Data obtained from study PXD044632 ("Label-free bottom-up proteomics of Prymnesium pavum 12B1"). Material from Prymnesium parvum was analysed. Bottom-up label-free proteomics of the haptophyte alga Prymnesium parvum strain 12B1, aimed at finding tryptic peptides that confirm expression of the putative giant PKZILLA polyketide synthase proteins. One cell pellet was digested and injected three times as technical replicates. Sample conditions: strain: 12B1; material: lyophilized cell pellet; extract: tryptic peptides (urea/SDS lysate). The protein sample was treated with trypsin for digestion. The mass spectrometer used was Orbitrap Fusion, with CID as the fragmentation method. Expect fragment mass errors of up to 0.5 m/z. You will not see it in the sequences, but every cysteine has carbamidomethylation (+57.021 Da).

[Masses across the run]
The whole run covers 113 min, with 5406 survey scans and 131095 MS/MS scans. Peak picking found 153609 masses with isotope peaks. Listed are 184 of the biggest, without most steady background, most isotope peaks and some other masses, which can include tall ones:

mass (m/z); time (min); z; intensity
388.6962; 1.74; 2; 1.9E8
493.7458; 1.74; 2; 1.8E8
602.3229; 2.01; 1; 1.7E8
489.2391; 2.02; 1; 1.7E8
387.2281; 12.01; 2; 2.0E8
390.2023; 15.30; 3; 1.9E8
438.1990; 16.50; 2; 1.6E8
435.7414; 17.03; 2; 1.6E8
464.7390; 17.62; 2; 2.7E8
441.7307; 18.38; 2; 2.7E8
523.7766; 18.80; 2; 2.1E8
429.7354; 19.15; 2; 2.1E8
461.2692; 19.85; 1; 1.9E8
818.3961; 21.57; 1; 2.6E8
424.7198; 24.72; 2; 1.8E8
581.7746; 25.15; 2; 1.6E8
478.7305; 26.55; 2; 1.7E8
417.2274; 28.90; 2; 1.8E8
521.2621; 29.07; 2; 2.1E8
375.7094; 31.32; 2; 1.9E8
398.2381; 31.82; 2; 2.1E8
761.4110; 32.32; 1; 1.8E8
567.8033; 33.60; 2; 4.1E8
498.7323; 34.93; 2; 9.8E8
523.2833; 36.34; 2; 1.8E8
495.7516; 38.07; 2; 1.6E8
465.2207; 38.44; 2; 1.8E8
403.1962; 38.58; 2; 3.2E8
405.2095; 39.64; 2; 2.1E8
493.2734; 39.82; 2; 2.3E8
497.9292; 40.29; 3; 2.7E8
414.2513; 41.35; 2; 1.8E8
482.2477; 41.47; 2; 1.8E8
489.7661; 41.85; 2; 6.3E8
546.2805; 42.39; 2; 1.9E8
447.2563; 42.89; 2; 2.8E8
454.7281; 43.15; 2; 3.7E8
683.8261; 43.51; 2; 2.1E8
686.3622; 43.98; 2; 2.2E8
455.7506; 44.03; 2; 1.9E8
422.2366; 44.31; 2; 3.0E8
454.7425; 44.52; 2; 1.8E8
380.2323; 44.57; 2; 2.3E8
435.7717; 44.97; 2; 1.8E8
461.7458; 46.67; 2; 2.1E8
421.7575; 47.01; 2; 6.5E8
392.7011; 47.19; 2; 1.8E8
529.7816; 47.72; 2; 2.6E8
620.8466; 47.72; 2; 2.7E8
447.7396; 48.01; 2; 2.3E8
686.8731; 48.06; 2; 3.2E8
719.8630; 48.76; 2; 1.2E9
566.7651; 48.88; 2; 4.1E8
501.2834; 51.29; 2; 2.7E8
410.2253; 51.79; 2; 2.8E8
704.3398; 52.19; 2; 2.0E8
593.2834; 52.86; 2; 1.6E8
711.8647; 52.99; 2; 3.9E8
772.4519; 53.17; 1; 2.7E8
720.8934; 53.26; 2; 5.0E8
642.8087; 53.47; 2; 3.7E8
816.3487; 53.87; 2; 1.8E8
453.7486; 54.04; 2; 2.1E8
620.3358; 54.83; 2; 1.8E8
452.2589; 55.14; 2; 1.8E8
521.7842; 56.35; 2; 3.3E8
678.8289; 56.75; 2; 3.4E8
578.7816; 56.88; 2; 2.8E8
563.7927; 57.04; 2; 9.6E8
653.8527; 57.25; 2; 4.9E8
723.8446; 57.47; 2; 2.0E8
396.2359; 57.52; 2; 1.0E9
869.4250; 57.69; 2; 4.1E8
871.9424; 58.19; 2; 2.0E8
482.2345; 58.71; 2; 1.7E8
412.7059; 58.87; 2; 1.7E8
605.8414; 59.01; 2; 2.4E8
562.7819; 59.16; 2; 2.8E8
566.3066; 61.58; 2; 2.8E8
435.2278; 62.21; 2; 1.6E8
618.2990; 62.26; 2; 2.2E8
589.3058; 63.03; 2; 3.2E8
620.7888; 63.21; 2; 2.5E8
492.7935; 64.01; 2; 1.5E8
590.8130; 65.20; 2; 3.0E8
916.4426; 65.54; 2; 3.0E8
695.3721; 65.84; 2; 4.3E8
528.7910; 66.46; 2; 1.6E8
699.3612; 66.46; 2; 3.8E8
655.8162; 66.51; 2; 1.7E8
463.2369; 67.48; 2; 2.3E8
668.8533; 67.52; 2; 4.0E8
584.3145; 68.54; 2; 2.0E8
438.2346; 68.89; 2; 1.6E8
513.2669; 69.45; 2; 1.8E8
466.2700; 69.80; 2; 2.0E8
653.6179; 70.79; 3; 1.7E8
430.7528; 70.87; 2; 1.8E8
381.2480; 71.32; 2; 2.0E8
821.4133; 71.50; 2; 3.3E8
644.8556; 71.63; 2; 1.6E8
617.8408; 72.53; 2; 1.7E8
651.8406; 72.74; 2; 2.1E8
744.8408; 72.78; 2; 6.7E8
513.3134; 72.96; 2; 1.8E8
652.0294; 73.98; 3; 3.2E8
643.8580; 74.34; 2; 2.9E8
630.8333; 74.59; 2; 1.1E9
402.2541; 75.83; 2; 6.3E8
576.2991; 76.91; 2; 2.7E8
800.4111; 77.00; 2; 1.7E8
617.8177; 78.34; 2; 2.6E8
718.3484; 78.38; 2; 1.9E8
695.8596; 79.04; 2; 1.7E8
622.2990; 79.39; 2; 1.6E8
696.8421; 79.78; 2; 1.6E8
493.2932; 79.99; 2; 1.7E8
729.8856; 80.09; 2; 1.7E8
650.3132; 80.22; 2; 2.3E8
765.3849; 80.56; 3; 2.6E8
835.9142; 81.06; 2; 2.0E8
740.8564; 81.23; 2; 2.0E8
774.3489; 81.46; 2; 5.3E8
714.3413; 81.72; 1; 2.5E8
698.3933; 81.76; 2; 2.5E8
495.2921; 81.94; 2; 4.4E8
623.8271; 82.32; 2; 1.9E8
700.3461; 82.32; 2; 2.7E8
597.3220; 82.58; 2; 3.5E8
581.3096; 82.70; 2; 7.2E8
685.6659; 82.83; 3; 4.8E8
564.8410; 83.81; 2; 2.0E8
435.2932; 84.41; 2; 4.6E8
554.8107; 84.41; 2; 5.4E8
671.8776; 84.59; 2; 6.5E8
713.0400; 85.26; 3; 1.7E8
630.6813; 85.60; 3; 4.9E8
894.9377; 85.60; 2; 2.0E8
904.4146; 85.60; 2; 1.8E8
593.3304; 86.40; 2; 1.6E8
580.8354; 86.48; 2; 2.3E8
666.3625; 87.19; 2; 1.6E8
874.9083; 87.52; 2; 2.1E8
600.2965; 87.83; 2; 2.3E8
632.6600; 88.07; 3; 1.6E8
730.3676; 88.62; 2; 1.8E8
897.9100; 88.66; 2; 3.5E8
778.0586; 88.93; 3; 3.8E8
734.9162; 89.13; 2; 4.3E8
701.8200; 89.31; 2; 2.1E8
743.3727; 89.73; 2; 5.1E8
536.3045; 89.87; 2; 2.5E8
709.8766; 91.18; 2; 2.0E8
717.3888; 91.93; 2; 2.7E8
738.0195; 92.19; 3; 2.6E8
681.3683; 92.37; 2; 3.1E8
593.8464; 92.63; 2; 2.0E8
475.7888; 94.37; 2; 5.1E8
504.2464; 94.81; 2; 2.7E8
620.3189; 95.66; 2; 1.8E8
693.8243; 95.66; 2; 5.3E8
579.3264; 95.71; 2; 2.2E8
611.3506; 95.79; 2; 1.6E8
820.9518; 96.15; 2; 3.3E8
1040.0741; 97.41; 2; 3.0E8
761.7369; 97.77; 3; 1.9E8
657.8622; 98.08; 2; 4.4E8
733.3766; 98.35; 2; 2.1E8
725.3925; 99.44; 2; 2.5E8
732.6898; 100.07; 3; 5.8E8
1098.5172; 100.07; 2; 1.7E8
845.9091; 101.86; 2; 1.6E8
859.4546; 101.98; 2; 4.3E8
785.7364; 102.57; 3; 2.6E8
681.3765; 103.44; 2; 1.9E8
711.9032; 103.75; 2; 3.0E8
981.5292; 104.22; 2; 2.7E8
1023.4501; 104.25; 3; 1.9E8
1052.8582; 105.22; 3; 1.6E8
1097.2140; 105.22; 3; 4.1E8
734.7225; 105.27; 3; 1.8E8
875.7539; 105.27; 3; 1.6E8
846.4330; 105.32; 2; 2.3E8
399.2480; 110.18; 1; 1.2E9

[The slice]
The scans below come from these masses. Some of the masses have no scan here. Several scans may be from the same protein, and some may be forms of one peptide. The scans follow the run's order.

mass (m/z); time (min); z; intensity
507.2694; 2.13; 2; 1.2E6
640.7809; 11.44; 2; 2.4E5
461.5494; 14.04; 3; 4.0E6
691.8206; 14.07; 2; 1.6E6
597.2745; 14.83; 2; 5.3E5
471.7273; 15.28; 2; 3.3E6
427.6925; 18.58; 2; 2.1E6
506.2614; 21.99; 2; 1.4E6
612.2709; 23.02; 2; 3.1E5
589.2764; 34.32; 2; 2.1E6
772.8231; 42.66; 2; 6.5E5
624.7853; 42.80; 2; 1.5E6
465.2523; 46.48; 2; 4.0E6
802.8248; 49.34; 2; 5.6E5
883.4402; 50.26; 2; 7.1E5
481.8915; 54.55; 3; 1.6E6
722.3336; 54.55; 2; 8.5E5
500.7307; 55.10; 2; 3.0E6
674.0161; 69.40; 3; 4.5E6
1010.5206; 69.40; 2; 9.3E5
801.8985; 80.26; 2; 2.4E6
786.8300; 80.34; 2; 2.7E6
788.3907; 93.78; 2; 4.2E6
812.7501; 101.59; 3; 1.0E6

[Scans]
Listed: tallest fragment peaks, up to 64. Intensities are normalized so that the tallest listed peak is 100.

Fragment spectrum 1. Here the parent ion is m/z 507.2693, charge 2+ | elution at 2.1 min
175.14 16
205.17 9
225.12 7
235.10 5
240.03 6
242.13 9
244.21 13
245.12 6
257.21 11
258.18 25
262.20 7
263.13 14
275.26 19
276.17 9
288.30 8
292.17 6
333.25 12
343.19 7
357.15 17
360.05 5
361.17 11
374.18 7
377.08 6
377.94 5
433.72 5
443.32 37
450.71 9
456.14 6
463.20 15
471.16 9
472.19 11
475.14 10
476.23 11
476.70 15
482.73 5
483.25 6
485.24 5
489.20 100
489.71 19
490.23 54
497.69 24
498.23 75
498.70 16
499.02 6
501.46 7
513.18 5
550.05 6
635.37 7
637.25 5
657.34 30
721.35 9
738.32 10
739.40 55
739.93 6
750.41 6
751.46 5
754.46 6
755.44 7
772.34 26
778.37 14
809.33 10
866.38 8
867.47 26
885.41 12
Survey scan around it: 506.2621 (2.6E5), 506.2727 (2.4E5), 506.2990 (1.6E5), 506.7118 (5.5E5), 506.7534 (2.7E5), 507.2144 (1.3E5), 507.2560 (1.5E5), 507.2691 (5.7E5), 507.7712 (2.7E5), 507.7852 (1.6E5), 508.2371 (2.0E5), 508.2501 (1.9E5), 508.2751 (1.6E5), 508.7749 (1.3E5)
Putative peptide: IQDRPEQK
Probability: 0.99
From: LOV domain-containing protein (AB1Y20_009768, A0AB34K2J2)
Peak assignments: 275.26 [y2+]; 657.34 [y5+]; 772.34 [y6+]; 450.71 [y7++]; 242.13 [b2+]; 357.15 [b3+]; 513.18 [b4+]; 739.40 [b6+]; 867.47 [b7+]; 257.21 [y2-H2O+]; 258.18 [y2-NH3+]; 483.25 [y4-H2O+]; 754.46 [y6-H2O+]; 755.44 [y6-NH3+]; 225.12 [b2-NH3+]; 721.35 [b6-H2O+]; 485.24 [a4+]; 498.23 [p-H2O++]

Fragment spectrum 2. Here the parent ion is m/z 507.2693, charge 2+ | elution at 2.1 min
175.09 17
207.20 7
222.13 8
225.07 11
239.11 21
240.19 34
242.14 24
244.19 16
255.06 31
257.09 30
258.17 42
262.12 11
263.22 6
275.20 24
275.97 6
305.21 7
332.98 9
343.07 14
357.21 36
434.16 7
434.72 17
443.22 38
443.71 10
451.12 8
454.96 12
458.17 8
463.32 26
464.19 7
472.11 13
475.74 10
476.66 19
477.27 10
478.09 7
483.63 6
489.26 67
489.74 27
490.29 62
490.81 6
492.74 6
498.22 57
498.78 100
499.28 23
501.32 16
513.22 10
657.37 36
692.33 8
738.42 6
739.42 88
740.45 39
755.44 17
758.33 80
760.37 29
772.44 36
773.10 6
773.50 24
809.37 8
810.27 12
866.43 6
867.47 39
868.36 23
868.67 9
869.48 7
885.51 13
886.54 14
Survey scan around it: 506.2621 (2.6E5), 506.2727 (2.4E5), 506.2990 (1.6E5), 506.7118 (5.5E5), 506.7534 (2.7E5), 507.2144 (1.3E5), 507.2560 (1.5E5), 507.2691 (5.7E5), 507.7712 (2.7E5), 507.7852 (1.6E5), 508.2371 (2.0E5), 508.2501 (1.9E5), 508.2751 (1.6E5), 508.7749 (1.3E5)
The same precursor as scan 1 and at about the same time. Shared peaks include that scan's b2+, b3+, b4+, b6+, b7+, y2+, y5+ and y6+.
Putative peptide: IQDRPEQK
Probability: 0.99
From: LOV domain-containing protein (AB1Y20_009768, A0AB34K2J2)
Peak assignments: 275.20 [y2+]; 501.32 [y4+]; 657.37 [y5+]; 772.44 [y6+]; 242.14 [b2+]; 357.21 [b3+]; 513.22 [b4+]; 739.42 [b6+]; 867.47 [b7+]; 258.17 [y2-NH3+]; 755.44 [y6-NH3+]; 225.07 [b2-NH3+]; 257.09 [y2-H2O+ or b4++]; 498.22 [p-H2O++]; 740.45 [b6+ isotope]; 868.36 [b7+ isotope]

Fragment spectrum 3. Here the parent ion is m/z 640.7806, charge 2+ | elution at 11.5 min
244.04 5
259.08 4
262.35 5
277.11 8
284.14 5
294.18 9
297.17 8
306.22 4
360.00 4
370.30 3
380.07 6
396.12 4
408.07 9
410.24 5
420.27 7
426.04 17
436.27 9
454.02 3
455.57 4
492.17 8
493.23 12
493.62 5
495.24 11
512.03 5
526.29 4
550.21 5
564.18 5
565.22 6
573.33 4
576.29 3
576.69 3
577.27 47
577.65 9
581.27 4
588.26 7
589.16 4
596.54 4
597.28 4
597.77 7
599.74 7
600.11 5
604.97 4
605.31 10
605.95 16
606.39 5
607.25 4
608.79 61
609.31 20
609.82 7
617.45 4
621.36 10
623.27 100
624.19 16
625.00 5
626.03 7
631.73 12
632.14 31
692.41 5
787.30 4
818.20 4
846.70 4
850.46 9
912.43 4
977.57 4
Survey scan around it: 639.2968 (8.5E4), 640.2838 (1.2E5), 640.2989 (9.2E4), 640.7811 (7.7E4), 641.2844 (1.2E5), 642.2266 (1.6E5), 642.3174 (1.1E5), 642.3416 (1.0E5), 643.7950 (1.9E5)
Putative peptide: APDM[+15.9949]SAQAGAAM[+15.9949]K
Probability: 0.99
From: LOV domain-containing protein (AB1Y20_009768, A0AB34K2J2)
Peak assignments: 294.18 [y2+]; 436.27 [y4+]; 493.23 [y5+]; 564.18 [y6+]; 692.41 [y7+]; 850.46 [y9+]; 426.04 [y9++]; 605.31 [y12++]; 284.14 [b3+]; 632.14 [p-H2O++]

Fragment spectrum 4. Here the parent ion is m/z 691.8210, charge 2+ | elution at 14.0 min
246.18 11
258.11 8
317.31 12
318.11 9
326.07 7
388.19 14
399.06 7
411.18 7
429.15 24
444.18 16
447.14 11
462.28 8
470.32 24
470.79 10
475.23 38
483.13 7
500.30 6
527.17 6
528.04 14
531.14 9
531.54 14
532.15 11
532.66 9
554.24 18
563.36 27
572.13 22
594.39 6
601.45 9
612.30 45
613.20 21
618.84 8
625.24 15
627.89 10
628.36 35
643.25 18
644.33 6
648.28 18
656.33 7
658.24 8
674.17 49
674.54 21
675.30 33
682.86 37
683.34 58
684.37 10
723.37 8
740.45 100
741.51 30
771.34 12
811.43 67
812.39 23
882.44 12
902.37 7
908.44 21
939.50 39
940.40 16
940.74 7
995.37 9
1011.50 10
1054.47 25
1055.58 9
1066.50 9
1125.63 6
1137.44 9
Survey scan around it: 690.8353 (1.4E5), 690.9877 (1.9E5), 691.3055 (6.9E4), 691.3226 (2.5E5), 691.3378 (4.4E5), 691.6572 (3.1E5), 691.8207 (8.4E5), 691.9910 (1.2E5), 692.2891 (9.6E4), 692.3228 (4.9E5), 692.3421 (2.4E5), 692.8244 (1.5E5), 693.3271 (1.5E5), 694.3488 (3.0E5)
Putative peptide: GAEADGAAGAHSAAAR
Probability: 0.99
From: LOV domain-containing protein (AB1Y20_009768, A0AB34K2J2)
Peak assignments: 246.18 [y2+]; 317.31 [y3+]; 388.19 [y4+]; 475.23 [y5+]; 612.30 [y6+]; 740.45 [y8+]; 811.43 [y9+]; 882.44 [y10+]; 939.50 [y11+]; 470.32 [y11++]; 1054.47 [y12+]; 1125.63 [y13+]; 563.36 [y13++]; 627.89 [y14++]; 258.11 [b3+]; 444.18 [b5+]; 572.13 [b7+]; 643.25 [b8+]; 771.34 [b10+]; 908.44 [b11+]; 995.37 [b12+]; 1066.50 [b13+]; 1137.44 [b14+]; 594.39 [y6-H2O+]; 723.37 [y8-NH3+]; 483.13 [b6-H2O+]; 554.24 [b7-H2O+]; 625.24 [b8-H2O+]; 682.86 [p-H2O++]; 613.20 [y6+ isotope]; 644.33 [b8+ isotope]; 741.51 [y8+ isotope]; 812.39 [y9+ isotope]; 940.40 [y11+ isotope]; 1055.58 [y12+ isotope]

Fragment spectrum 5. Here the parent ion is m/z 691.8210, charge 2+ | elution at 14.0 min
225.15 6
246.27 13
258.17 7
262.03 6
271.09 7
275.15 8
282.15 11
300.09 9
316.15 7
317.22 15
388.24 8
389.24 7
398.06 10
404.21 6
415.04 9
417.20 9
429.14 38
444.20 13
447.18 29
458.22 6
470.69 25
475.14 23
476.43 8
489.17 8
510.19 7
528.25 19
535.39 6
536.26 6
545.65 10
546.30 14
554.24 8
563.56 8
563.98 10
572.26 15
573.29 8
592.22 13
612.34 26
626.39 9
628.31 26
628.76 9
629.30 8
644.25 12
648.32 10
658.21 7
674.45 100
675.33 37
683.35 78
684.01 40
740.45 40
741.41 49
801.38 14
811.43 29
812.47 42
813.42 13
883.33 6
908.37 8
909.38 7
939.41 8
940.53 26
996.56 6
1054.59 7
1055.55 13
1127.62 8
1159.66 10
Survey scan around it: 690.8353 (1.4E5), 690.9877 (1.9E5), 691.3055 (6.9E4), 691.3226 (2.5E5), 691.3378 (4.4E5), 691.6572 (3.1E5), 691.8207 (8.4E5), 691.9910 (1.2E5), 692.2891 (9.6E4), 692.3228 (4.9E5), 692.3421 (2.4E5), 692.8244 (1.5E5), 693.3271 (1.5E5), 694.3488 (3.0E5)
Same precursor as scan 4 and at about the same time. The peaks in common include that scan's y4+, y5+, y6+, y8+, y9+, y11+, y12+ and y13++.
Putative peptide: GAEADGAAGAHSAAAR
Probability: 0.99
From: LOV domain-containing protein (AB1Y20_009768, A0AB34K2J2)
Peak assignments: 246.27 [y2+]; 317.22 [y3+]; 388.24 [y4+]; 475.14 [y5+]; 612.34 [y6+]; 740.45 [y8+]; 811.43 [y9+]; 939.41 [y11+]; 1054.59 [y12+]; 528.25 [y12++]; 563.56 [y13++]; 258.17 [b3+]; 444.20 [b5+]; 572.26 [b7+]; 908.37 [b11+]; 300.09 [y3-NH3+]; 458.22 [y5-NH3+]; 554.24 [b7-H2O+]; 573.29 [b7+ isotope]

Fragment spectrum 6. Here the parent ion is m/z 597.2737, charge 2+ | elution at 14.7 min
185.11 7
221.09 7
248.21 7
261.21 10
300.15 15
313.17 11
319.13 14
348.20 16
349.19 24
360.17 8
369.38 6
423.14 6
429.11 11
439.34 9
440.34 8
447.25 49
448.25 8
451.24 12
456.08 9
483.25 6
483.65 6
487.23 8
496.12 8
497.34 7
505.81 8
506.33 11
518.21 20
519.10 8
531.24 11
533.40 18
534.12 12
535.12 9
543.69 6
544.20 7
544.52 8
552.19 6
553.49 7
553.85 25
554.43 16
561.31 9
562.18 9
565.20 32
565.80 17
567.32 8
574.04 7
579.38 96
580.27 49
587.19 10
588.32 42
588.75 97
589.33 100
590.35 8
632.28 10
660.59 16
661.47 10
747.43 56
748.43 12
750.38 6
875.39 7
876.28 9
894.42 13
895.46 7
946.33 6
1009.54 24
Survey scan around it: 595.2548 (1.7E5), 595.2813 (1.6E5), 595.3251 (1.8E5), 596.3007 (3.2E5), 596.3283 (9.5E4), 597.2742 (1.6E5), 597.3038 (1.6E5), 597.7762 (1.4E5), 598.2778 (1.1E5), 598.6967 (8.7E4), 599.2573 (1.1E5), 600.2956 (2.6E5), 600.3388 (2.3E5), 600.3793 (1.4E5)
Putative peptide: SPDM[+15.9949]SAAAGAATK
Probability: 0.99
From: LOV domain-containing protein (AB1Y20_009768, A0AB34K2J2)
Peak assignments: 248.21 [y2+]; 319.13 [y3+]; 518.21 [y6+]; 589.33 [y7+]; 660.59 [y8+]; 747.43 [y9+]; 894.42 [y10+]; 1009.54 [y11+]; 553.85 [y12++]; 185.11 [b2+]; 300.15 [b3+]; 534.12 [b5+]; 875.39 [b10+]; 946.33 [b11+]; 429.11 [b4-H2O+]; 587.19 [b6-H2O+]; 506.33 [a5+]; 447.25 [y5+ or b4+]; 588.75 [p-H2O++]; 519.10 [y6+ isotope]; 590.35 [y7+ isotope]; 748.43 [y9+ isotope]; 895.46 [y10+ isotope]

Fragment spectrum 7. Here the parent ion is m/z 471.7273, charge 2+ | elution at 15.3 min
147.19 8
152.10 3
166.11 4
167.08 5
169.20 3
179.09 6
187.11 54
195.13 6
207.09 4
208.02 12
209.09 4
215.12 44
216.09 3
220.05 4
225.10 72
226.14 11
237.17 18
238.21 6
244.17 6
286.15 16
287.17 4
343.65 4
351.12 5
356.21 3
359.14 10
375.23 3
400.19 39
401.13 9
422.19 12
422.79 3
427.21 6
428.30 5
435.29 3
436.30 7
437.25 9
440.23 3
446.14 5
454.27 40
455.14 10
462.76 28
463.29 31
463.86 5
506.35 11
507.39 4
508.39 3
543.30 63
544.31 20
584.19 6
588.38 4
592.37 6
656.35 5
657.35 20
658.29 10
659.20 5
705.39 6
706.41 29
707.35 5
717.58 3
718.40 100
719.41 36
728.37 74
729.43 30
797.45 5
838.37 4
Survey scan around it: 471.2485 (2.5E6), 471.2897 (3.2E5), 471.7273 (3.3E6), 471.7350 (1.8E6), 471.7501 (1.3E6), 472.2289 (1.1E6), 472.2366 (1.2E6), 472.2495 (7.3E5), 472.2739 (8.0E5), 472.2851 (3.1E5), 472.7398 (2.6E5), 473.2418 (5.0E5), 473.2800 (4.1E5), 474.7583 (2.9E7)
Putative peptide: DVANPSPDK
Probability: 0.99
From: LOV domain-containing protein (AB1Y20_009768, A0AB34K2J2)
Peak assignments: 147.19 [y1+]; 359.14 [y3+]; 446.14 [y4+]; 543.30 [y5+]; 657.35 [y6+]; 728.37 [y7+]; 215.12 [b2+]; 286.15 [b3+]; 400.19 [b4+]; 584.19 [b6+]; 244.17 [y2-H2O+]; 187.11 [a2+]; 462.76 [p-H2O++]; 401.13 [b4+ isotope]; 544.31 [y5+ isotope]; 658.29 [y6+ isotope]; 729.43 [y7+ isotope]

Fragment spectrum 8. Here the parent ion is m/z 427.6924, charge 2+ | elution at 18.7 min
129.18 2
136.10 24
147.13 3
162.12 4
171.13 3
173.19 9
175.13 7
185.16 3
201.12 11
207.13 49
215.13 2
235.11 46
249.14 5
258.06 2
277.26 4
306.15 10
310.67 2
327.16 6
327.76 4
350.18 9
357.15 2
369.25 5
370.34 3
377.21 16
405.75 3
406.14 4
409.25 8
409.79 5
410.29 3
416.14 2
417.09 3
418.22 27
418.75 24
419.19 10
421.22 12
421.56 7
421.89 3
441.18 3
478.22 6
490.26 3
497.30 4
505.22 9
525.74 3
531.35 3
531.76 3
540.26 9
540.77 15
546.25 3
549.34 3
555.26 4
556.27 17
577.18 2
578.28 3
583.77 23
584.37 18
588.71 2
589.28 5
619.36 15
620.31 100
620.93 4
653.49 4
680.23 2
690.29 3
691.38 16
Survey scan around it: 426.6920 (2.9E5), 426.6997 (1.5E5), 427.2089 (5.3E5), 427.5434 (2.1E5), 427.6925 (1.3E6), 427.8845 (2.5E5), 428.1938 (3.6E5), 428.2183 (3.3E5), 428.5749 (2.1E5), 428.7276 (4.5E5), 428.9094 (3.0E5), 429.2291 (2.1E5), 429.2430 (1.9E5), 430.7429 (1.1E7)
Putative peptide: YADQAMR
Probability: 0.99
From: LOV domain-containing protein (AB1Y20_009768, A0AB34K2J2)
Peak assignments: 175.13 [y1+]; 306.15 [y2+]; 377.21 [y3+]; 505.22 [y4+]; 620.31 [y5+]; 691.38 [y6+]; 235.11 [b2+]; 350.18 [b3+]; 478.22 [b4+]; 549.34 [b5+]; 680.23 [b6+]; 207.13 [a2+]; 418.75 [p-H2O++]

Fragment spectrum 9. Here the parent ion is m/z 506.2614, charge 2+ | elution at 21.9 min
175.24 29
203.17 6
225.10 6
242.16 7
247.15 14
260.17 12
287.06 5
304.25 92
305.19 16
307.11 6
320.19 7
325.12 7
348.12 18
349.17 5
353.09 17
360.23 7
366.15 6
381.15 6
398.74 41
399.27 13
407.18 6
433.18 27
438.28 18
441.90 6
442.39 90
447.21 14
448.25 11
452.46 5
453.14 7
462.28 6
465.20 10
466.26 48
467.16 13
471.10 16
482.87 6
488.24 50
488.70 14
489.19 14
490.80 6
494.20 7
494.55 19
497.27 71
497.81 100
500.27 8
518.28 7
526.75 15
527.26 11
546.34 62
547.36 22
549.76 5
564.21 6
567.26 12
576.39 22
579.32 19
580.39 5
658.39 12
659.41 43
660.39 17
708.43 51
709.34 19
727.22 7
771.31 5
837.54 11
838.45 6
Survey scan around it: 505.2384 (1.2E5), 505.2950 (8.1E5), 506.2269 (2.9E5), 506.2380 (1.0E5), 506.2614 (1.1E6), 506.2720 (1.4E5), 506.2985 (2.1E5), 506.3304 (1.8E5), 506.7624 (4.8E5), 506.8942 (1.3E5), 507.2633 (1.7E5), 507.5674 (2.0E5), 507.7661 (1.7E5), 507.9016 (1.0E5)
Putative peptide: AGSHLLEER
Probability: 0.99
From: LOV domain-containing protein (AB1Y20_009768, A0AB34K2J2)
Peak assignments: 175.24 [y1+]; 304.25 [y2+]; 433.18 [y3+]; 546.34 [y4+]; 659.41 [y5+]; 398.74 [y6++]; 442.39 [y7++]; 353.09 [b4+]; 466.26 [b5+]; 579.32 [b6+]; 708.43 [b7+]; 837.54 [b8+]; 438.28 [a5+]; 497.27 [p-H2O++]; 467.16 [b5+ isotope]; 547.36 [y4+ isotope]; 580.39 [b6+ isotope]; 660.39 [y5+ isotope]; 709.34 [b7+ isotope]; 838.45 [b8+ isotope]

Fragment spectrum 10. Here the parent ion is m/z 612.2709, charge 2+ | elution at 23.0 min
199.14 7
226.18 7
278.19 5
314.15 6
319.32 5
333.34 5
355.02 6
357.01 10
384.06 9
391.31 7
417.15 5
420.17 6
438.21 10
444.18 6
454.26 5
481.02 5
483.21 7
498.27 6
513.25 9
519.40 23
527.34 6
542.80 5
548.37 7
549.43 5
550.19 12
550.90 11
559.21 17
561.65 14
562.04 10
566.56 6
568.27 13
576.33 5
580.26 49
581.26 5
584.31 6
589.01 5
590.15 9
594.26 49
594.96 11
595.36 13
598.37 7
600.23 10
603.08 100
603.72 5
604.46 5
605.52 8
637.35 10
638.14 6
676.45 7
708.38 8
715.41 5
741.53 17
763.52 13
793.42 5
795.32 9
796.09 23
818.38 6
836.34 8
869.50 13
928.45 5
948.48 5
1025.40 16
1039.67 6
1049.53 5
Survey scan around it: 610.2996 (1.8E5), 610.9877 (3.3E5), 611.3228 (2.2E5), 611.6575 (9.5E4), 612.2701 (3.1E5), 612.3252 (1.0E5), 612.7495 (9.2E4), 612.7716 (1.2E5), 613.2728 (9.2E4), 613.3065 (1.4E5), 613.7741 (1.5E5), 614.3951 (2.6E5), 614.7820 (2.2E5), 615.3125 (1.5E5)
Putative peptide: TPDM[+15.9949]SAGAGAAMK
Probability: 0.99
From: LOV domain-containing protein (AB1Y20_009768, A0AB34K2J2)
Peak assignments: 278.19 [y2+]; 420.17 [y4+]; 605.52 [y7+]; 763.52 [y9+]; 1025.40 [y11+]; 513.25 [y11++]; 561.65 [y12++]; 199.14 [b2+]; 314.15 [b3+]; 928.45 [b11-H2O+]; 603.08 [p-H2O++]

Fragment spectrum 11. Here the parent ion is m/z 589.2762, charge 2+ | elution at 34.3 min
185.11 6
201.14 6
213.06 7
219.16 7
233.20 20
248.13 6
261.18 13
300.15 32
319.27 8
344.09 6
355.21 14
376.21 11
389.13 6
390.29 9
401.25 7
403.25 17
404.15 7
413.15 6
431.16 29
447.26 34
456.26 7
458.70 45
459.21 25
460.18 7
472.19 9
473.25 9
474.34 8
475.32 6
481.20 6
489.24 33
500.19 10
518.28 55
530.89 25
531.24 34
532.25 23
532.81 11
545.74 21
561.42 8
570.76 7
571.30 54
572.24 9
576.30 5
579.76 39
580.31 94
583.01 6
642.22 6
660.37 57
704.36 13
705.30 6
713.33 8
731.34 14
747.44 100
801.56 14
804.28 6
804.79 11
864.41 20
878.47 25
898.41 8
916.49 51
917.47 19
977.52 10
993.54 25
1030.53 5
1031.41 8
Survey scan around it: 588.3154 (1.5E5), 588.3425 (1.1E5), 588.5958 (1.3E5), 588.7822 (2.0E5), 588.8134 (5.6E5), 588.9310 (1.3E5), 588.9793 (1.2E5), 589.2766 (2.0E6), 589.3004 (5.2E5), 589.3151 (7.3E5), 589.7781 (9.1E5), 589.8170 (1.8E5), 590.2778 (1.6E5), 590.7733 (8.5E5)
Compared with scan 6, this peptide measures about 15.99 Da lighter. The peaks in common include scan 6's b2+, b3+, y2+, y3+, y6+, y8+ and y9+. Shifted by that mass, divided by the ion's charge: scan 6's y10+ to 878.47, y11+ to 993.54, y12++ to 545.74.
Putative peptide: SPDMSAAAGAATK
Probability: 0.99
From: LOV domain-containing protein (AB1Y20_009768, A0AB34K2J2)
Peak assignments: 248.13 [y2+]; 319.27 [y3+]; 390.29 [y4+]; 447.26 [y5+]; 518.28 [y6+]; 660.37 [y8+]; 747.44 [y9+]; 878.47 [y10+]; 993.54 [y11+]; 545.74 [y12++]; 185.11 [b2+]; 300.15 [b3+]; 431.16 [b4+]; 731.34 [b8+]; 1031.41 [b12+]; 413.15 [b4-H2O+]; 500.19 [b5-H2O+]; 642.22 [b7-H2O+]; 713.33 [b8-H2O+]; 403.25 [a4+]; 571.30 [b6-H2O+ or y7-H2O+]; 580.31 [p-H2O++]

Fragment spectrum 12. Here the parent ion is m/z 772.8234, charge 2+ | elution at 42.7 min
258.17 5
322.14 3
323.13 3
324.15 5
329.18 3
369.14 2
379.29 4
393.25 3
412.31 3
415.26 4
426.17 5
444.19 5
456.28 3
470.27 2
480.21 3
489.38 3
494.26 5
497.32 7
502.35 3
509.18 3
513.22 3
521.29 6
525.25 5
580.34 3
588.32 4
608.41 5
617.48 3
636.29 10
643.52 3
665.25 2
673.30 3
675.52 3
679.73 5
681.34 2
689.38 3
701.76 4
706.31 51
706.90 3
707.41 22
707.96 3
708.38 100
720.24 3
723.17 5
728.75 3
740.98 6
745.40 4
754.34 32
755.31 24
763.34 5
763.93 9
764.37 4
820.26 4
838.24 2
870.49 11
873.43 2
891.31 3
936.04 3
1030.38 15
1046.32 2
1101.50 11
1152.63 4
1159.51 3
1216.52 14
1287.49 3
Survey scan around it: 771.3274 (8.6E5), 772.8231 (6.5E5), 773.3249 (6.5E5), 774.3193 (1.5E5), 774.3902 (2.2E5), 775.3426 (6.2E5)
Putative peptide: VSAADACYADQAM[+15.9949]R
Probability: 0.99
From: LOV domain-containing protein (AB1Y20_009768, A0AB34K2J2)
Peak assignments: 322.14 [y2+]; 393.25 [y3+]; 521.29 [y4+]; 636.29 [y5+]; 870.49 [y7+]; 1030.38 [y8+]; 1101.50 [y9+]; 1216.52 [y10+]; 1287.49 [y11+]; 258.17 [b3+]; 329.18 [b4+]; 444.19 [b5+]; 1152.63 [b11+]; 689.38 [y6-H2O+]; 426.17 [b5-H2O+]; 497.32 [b6-H2O+]; 891.31 [b9-H2O+]; 763.93 [p-H2O++]

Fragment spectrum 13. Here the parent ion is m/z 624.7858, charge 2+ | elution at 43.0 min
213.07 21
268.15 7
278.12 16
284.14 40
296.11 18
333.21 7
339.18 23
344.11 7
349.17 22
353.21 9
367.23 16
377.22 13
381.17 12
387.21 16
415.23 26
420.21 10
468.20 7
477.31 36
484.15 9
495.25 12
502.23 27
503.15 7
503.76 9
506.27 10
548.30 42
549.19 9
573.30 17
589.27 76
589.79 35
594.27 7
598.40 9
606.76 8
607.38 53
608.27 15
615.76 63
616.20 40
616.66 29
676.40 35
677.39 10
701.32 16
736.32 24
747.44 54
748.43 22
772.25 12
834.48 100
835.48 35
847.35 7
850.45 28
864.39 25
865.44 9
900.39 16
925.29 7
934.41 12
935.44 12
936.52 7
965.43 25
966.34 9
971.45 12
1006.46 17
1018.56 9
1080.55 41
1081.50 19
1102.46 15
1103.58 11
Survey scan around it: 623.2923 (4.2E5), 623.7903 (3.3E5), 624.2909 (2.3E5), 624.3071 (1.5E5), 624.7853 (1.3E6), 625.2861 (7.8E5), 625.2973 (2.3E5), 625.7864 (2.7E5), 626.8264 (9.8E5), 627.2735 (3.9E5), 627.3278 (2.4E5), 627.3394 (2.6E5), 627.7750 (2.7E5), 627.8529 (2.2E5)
Putative peptide: APDMSAQAGAAMK
Probability: 0.99
From: LOV domain-containing protein (AB1Y20_009768, A0AB34K2J2)
Peak assignments: 278.12 [y2+]; 349.17 [y3+]; 420.21 [y4+]; 477.31 [y5+]; 548.30 [y6+]; 676.40 [y7+]; 747.44 [y8+]; 834.48 [y9+]; 965.43 [y10+]; 1080.55 [y11+]; 589.27 [y12++]; 284.14 [b3+]; 415.23 [b4+]; 502.23 [b5+]; 573.30 [b6+]; 701.32 [b7+]; 772.25 [b8+]; 900.39 [b10+]; 971.45 [b11+]; 1102.46 [b12+]; 484.15 [b5-H2O+]; 387.21 [a4+]; 615.76 [p-H2O++]; 503.15 [b5+ isotope]; 549.19 [y6+ isotope]; 677.39 [y7+ isotope]; 748.43 [y8+ isotope]; 835.48 [y9+ isotope]; 966.34 [y10+ isotope]; 1081.50 [y11+ isotope]; 1103.58 [b12+ isotope]

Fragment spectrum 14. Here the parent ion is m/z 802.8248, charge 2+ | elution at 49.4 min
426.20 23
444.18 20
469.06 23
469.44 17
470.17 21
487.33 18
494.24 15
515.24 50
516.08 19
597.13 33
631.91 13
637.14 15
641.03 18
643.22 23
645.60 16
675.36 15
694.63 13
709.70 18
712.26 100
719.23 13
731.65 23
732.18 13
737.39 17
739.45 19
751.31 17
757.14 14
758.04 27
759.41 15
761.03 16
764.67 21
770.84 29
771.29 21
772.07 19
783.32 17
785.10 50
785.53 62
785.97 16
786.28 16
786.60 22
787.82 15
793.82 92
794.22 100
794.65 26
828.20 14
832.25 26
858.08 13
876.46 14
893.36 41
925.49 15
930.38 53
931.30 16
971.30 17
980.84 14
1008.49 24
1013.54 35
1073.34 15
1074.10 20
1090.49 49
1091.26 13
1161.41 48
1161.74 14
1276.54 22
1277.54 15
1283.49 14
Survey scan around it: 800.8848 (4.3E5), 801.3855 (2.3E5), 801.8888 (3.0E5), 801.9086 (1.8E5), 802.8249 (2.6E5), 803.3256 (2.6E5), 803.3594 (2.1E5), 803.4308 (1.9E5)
Putative peptide: VSAADACFADQM[+15.9949]M[+15.9949]R
Probability: 0.99
From: LOV domain-containing protein (AB1Y20_009768, A0AB34K2J2)
Peak assignments: 469.06 [y3+]; 597.13 [y4+]; 712.26 [y5+]; 783.32 [y6+]; 930.38 [y7+]; 1090.49 [y8+]; 1161.41 [y9+]; 1276.54 [y10+]; 444.18 [b5+]; 515.24 [b6+]; 675.36 [b7+]; 893.36 [b9+]; 1008.49 [b10+]; 1283.49 [b12+]; 1073.34 [y8-NH3+]; 426.20 [b5-H2O+]; 487.33 [a6+]; 794.22 [p-H2O++]; 516.08 [b6+ isotope]; 931.30 [y7+ isotope]; 1277.54 [y10+ isotope]

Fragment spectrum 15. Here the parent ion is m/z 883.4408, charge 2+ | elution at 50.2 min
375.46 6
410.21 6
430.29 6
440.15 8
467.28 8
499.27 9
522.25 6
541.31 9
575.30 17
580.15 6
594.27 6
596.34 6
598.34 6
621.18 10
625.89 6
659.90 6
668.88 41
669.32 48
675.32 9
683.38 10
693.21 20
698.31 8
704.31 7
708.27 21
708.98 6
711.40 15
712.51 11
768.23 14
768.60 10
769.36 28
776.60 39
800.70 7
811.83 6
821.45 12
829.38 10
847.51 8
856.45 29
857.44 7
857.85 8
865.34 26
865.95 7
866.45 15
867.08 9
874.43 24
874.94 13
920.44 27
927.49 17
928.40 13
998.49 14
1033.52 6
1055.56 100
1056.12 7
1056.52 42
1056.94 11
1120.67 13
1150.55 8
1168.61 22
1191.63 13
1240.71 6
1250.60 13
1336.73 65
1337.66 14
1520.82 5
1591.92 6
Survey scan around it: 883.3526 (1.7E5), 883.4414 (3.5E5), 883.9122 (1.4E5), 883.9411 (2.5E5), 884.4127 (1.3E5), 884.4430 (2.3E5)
Putative peptide: VDGSAPAIGAASGHSLEAR
Probability: 0.99
From: LOV domain-containing protein (AB1Y20_009768, A0AB34K2J2)
Peak assignments: 575.30 [y5+]; 769.36 [y7+]; 856.45 [y8+]; 927.49 [y9+]; 998.49 [y10+]; 1055.56 [y11+]; 1168.61 [y12+]; 1336.73 [y14+]; 669.32 [y14++]; 704.31 [y15++]; 776.60 [y17++]; 430.29 [b5+]; 598.34 [b7+]; 711.40 [b8+]; 1191.63 [b14+]; 596.34 [b14++]; 1520.82 [b17+]; 1591.92 [b18+]; 1150.55 [y12-H2O+]; 659.90 [y14-H2O++]; 580.15 [b7-H2O+]; 821.45 [b10-H2O+]; 499.27 [a6+]; 683.38 [a8+]; 1250.60 [a15+]; 874.43 [p-H2O++]; 857.44 [y8+ isotope]; 1337.66 [y14+ isotope]

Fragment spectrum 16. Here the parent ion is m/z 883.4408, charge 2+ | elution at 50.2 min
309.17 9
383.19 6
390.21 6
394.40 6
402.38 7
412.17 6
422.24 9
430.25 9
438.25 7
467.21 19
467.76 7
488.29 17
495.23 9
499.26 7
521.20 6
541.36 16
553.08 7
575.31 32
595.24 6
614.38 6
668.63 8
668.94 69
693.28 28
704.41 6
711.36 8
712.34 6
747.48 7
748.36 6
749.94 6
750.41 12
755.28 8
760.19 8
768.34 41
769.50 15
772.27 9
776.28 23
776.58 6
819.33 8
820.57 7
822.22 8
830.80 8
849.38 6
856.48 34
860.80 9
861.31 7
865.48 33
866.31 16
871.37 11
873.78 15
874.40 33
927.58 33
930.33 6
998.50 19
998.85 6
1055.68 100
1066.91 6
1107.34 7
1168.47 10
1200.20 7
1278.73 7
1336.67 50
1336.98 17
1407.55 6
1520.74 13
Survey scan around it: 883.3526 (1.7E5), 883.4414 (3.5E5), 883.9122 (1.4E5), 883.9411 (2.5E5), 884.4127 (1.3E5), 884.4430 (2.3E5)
The same precursor as scan 15 and at about the same time. The peaks in common include that scan's y9+, y10+, y11+, y12+, y14+, y14++, y15++ and y17++.
Putative peptide: VDGSAPAIGAASGHSLEAR
Probability: 0.99
From: LOV domain-containing protein (AB1Y20_009768, A0AB34K2J2)
Peak assignments: 488.29 [y4+]; 575.31 [y5+]; 856.48 [y8+]; 927.58 [y9+]; 998.50 [y10+]; 1055.68 [y11+]; 1168.47 [y12+]; 1336.67 [y14+]; 668.94 [y14++]; 1407.55 [y15+]; 704.41 [y15++]; 776.28 [y17++]; 430.25 [b5+]; 711.36 [b8+]; 768.34 [b9+]; 1278.73 [b15+]; 1520.74 [b17+]; 412.17 [b5-H2O+]; 693.28 [b8-H2O+]; 750.41 [b9-H2O+]; 402.38 [a5+]; 499.26 [a6+]; 874.40 [p-H2O++]

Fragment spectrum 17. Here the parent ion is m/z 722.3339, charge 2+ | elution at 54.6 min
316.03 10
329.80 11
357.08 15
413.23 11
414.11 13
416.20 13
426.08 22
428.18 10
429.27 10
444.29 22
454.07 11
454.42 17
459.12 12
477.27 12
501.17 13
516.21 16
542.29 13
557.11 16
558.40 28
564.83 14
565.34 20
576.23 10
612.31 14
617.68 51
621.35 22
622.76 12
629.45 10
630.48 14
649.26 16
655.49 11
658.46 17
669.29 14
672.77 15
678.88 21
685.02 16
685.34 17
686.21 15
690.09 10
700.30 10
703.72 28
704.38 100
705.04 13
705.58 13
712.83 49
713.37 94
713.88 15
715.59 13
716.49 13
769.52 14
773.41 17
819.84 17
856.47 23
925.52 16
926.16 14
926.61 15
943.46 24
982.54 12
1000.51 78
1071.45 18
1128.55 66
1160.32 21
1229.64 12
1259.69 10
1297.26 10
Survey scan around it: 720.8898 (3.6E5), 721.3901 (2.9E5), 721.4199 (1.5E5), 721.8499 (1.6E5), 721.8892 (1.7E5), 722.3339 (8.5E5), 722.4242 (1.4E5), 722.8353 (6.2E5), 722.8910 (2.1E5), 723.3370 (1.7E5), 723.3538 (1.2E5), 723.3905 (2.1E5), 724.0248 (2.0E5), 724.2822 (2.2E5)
Putative peptide: SPMGAGSSWEGLHK
Probability: 0.99
From: LOV domain-containing protein (AB1Y20_009768, A0AB34K2J2)
Peak assignments: 454.42 [y4+]; 769.52 [y6+]; 856.47 [y7+]; 943.46 [y8+]; 1000.51 [y9+]; 1071.45 [y10+]; 1128.55 [y11+]; 564.83 [y11++]; 1259.69 [y12+]; 630.48 [y12++]; 678.88 [y13++]; 316.03 [b3+]; 444.29 [b5+]; 501.17 [b6+]; 1160.32 [b12+]; 982.54 [y9-H2O+]; 426.08 [b5-H2O+]; 416.20 [a5+]; 713.37 [p-H2O++]

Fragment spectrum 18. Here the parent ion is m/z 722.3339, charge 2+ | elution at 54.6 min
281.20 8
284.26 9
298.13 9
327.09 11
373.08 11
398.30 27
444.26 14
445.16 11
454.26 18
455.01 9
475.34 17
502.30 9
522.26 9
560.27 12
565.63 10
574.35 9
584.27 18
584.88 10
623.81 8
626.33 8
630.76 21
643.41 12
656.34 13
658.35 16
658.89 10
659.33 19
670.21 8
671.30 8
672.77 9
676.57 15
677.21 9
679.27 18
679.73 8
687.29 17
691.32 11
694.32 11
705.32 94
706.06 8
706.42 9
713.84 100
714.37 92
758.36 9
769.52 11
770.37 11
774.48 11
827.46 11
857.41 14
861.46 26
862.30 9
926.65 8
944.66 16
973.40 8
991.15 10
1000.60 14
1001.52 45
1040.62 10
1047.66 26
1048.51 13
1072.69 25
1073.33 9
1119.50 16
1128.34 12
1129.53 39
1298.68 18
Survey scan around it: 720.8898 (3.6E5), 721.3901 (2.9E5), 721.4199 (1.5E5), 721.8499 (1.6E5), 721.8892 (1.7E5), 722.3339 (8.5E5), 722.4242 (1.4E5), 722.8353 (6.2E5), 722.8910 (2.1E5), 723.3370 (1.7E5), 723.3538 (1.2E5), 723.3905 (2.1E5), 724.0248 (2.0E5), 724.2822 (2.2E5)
Same precursor as scan 17 and at about the same time. The peaks in common include that scan's b5+, y4+, y6+ and y9+.
Putative peptide: SPMGAGSSWEGLHK
Probability: 0.99
From: LOV domain-containing protein (AB1Y20_009768, A0AB34K2J2)
Peak assignments: 284.26 [y2+]; 454.26 [y4+]; 769.52 [y6+]; 1000.60 [y9+]; 444.26 [b5+]; 861.46 [b9+]; 298.13 [b3-H2O+]; 862.30 [b9+ isotope]

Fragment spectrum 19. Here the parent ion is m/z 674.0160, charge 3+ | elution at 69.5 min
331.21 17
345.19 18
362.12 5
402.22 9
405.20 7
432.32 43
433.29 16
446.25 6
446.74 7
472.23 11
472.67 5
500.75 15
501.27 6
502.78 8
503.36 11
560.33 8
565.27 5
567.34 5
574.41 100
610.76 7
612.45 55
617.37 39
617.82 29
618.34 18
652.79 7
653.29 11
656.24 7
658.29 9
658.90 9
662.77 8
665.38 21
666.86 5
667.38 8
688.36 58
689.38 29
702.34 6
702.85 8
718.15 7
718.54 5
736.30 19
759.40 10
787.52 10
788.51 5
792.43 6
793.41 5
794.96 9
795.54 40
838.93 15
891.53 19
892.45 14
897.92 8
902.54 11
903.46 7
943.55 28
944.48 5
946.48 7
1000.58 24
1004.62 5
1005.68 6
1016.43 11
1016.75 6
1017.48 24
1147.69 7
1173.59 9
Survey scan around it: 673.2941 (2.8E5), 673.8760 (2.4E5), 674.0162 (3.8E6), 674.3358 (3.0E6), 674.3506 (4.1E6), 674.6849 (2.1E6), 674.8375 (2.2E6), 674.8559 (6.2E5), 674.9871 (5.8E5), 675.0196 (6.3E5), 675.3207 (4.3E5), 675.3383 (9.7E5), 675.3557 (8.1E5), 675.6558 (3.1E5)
Putative peptide: LIANHENVLNDVANASPTK
Probability: 0.99
From: LOV domain-containing protein (AB1Y20_009768, A0AB34K2J2)
Peak assignments: 345.19 [y3+]; 432.32 [y4+]; 503.36 [y5+]; 617.37 [y6+]; 688.36 [y7+]; 787.52 [y8+]; 902.54 [y9+]; 1016.43 [y10+]; 565.27 [y11++]; 736.30 [y14++]; 792.43 [b7+]; 891.53 [b8+]; 446.25 [b8++]; 1004.62 [b9+]; 502.78 [b9++]; 666.86 [b12++]; 702.34 [b13++]; 759.40 [b14++]; 794.96 [b15++]; 433.29 [y4+ isotope]; 689.38 [y7+ isotope]; 788.51 [y8+ isotope]; 903.46 [y9+ isotope]

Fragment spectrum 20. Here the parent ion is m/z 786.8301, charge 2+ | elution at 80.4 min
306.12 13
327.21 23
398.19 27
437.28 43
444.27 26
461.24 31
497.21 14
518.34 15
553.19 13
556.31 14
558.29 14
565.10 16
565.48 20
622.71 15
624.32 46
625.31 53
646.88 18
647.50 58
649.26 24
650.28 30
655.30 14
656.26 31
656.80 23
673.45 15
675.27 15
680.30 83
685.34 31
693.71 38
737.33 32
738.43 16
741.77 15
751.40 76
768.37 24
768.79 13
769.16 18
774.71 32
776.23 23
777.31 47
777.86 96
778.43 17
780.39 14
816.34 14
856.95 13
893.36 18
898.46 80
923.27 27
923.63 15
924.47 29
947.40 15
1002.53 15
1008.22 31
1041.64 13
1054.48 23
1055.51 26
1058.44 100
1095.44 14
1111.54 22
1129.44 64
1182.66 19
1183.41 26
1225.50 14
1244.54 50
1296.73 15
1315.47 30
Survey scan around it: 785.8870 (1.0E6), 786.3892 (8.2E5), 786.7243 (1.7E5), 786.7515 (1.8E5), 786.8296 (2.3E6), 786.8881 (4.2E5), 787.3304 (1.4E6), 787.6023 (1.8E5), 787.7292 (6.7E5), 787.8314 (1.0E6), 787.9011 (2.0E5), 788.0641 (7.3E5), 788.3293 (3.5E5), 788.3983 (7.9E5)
Against scan 14, this peptide measures about 31.99 Da lighter. Recurring here: scan 14's b5+, b7+ and b9+. Shifted by that mass: that scan's y3+ to 437.28, y5+ to 680.30, y6+ to 751.40, y7+ to 898.46, y8+ to 1058.44.
Putative peptide: VSAADACFADQMMR
Probability: 0.99
From: LOV domain-containing protein (AB1Y20_009768, A0AB34K2J2)
Peak assignments: 306.12 [y2+]; 437.28 [y3+]; 680.30 [y5+]; 751.40 [y6+]; 898.46 [y7+]; 1058.44 [y8+]; 1129.44 [y9+]; 565.48 [y9++]; 1244.54 [y10+]; 622.71 [y10++]; 1315.47 [y11+]; 693.71 [y12++]; 737.33 [y13++]; 444.27 [b5+]; 675.27 [b7+]; 893.36 [b9+]; 497.21 [b6-H2O+]; 777.86 [p-H2O++]

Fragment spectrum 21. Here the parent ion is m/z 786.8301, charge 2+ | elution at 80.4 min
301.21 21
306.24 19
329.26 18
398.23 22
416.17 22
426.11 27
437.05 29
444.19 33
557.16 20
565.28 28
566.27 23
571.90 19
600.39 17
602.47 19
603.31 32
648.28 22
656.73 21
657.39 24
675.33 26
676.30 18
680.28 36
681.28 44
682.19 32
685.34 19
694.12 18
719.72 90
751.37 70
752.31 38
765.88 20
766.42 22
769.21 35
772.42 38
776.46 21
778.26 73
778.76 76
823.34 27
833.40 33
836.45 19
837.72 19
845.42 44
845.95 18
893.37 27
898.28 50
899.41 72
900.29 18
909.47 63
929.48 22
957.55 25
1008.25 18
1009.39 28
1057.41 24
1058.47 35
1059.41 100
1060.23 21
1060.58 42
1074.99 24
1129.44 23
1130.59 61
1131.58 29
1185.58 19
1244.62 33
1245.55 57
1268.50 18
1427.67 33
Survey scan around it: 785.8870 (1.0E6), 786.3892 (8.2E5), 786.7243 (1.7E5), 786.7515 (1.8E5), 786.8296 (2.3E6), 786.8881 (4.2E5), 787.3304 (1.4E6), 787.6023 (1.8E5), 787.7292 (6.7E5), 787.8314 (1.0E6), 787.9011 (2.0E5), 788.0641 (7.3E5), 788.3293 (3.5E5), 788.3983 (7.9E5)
The same precursor as scan 20 and at about the same time. Recurring here: that scan's b9+, y2+, y5+, y6+, y7+, y8+, y9+ and y10+.
Putative peptide: VSAADACFADQMMR
Probability: 0.99
From: LOV domain-containing protein (AB1Y20_009768, A0AB34K2J2)
Peak assignments: 306.24 [y2+]; 565.28 [y4+]; 680.28 [y5+]; 751.37 [y6+]; 898.28 [y7+]; 1058.47 [y8+]; 1129.44 [y9+]; 1244.62 [y10+]; 329.26 [b4+]; 444.19 [b5+]; 675.33 [b7+]; 893.37 [b9+]; 301.21 [a4+]; 416.17 [a5+]; 752.31 [y6+ isotope]

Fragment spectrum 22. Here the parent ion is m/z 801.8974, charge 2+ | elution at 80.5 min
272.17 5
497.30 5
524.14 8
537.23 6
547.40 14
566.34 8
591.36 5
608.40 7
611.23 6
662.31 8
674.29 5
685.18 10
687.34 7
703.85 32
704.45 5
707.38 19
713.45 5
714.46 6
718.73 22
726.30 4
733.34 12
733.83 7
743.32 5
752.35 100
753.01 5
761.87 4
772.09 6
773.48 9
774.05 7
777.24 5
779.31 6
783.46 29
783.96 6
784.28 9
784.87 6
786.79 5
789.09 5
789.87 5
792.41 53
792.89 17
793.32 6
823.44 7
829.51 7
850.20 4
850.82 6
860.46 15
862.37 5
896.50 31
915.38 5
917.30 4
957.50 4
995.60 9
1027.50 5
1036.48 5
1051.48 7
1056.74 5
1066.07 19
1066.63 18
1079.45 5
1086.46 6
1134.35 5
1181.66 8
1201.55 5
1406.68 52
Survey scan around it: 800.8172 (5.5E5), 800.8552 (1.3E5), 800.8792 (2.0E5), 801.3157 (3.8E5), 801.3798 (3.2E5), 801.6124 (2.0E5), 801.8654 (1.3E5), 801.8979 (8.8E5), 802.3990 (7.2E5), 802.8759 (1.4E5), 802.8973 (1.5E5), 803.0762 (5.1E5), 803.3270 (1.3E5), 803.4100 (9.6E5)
Putative peptide: VPPQDAVYADQLMR
Probability: 0.99
From: LOV domain-containing protein (AB1Y20_009768, A0AB34K2J2)
Peak assignments: 547.40 [y4+]; 662.31 [y5+]; 733.34 [y6+]; 896.50 [y7+]; 995.60 [y8+]; 1066.63 [y9+]; 1181.66 [y10+]; 1406.68 [y12+]; 703.85 [y12++]; 752.35 [y13++]; 537.23 [b5+]; 608.40 [b6+]; 707.38 [b7+]; 1056.74 [b10+]; 792.41 [p-H2O++]

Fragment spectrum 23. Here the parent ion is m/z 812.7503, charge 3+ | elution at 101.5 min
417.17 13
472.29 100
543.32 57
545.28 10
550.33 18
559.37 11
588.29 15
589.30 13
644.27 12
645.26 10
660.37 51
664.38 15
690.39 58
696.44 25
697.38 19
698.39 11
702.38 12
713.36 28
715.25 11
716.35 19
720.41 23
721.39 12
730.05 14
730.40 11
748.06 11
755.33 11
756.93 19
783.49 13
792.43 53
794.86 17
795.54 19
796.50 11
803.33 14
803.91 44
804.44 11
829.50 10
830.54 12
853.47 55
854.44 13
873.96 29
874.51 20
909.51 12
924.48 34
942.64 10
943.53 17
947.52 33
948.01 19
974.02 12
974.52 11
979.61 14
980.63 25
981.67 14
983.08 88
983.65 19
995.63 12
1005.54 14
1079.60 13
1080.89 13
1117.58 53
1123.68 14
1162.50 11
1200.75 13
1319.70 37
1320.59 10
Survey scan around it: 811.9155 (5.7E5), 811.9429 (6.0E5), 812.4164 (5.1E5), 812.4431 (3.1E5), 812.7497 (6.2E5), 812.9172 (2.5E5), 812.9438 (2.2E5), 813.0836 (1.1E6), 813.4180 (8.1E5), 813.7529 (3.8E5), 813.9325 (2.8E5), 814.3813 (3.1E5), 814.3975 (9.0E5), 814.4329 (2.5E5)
Putative peptide: LHGMPALPNSVPVGAAAYFAPEAR
Probability: 0.90
From: LOV domain-containing protein (AB1Y20_009768, A0AB34K2J2)
Peak assignments: 472.29 [y4+]; 543.32 [y5+]; 690.39 [y6+]; 853.47 [y7+]; 924.48 [y8+]; 995.63 [y9+]; 1123.68 [y11+]; 1319.70 [y13+]; 660.37 [y13++]; 720.41 [b7+]; 1117.58 [b11+]; 559.37 [b11++]; 756.93 [b16++]; 792.43 [b17++]; 873.96 [b18++]; 947.52 [b19++]; 983.08 [b20++]; 702.38 [b7-H2O+]; 748.06 [b16-H2O++]; 783.49 [b17-H2O++]; 974.02 [b20-H2O++]; 854.44 [y7+ isotope]; 1320.59 [y13+ isotope]

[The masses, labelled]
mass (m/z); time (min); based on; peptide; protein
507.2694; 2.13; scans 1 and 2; IQDRPEQK; LOV domain-containing protein (A0AB34K2J2)
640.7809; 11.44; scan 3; APDM[+15.9949]SAQAGAAM[+15.9949]K; LOV domain-containing protein (A0AB34K2J2)
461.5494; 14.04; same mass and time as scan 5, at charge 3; GAEADGAAGAHSAAAR; LOV domain-containing protein (A0AB34K2J2)
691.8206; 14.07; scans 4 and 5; GAEADGAAGAHSAAAR; LOV domain-containing protein (A0AB34K2J2)
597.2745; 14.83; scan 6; SPDM[+15.9949]SAAAGAATK; LOV domain-containing protein (A0AB34K2J2)
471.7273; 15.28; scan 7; DVANPSPDK; LOV domain-containing protein (A0AB34K2J2)
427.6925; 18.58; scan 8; YADQAMR; LOV domain-containing protein (A0AB34K2J2)
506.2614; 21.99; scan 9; AGSHLLEER; LOV domain-containing protein (A0AB34K2J2)
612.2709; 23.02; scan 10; TPDM[+15.9949]SAGAGAAMK; LOV domain-containing protein (A0AB34K2J2)
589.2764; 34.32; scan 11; SPDMSAAAGAATK; LOV domain-containing protein (A0AB34K2J2)
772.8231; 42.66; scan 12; VSAADACYADQAM[+15.9949]R; LOV domain-containing protein (A0AB34K2J2)
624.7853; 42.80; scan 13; APDMSAQAGAAMK; LOV domain-containing protein (A0AB34K2J2)
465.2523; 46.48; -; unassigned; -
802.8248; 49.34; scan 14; VSAADACFADQM[+15.9949]M[+15.9949]R; LOV domain-containing protein (A0AB34K2J2)
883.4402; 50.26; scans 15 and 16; VDGSAPAIGAASGHSLEAR; LOV domain-containing protein (A0AB34K2J2)
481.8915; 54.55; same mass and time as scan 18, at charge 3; SPMGAGSSWEGLHK; LOV domain-containing protein (A0AB34K2J2)
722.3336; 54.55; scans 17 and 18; SPMGAGSSWEGLHK; LOV domain-containing protein (A0AB34K2J2)
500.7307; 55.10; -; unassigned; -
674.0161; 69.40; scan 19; LIANHENVLNDVANASPTK; LOV domain-containing protein (A0AB34K2J2)
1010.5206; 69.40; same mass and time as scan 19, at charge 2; LIANHENVLNDVANASPTK; LOV domain-containing protein (A0AB34K2J2)
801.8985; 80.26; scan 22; VPPQDAVYADQLMR; LOV domain-containing protein (A0AB34K2J2)
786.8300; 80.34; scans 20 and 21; VSAADACFADQMMR; LOV domain-containing protein (A0AB34K2J2)
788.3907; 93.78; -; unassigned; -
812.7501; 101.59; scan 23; LHGMPALPNSVPVGAAAYFAPEAR; LOV domain-containing protein (A0AB34K2J2)

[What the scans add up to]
- Scans 1, 2, 3, 4, 5, 6, 7, 8, 9, 10, 11, 12, 13, 14, 15, 16, 17, 18, 19, 20, 21, 22 and 23: 15 peptides of LOV domain-containing protein (AB1Y20_009768, A0AB34K2J2). These scans cover residues 1075-1093, 1108-1121, 1163-1170, 1204-1222, 1239-1247, 1328-1340, 1361-1384, 1774-1787, 2075-2087, 2169-2182, 2235-2247, 2274-2289, 2489-2502 and 2513-2521 of its 3658 residues.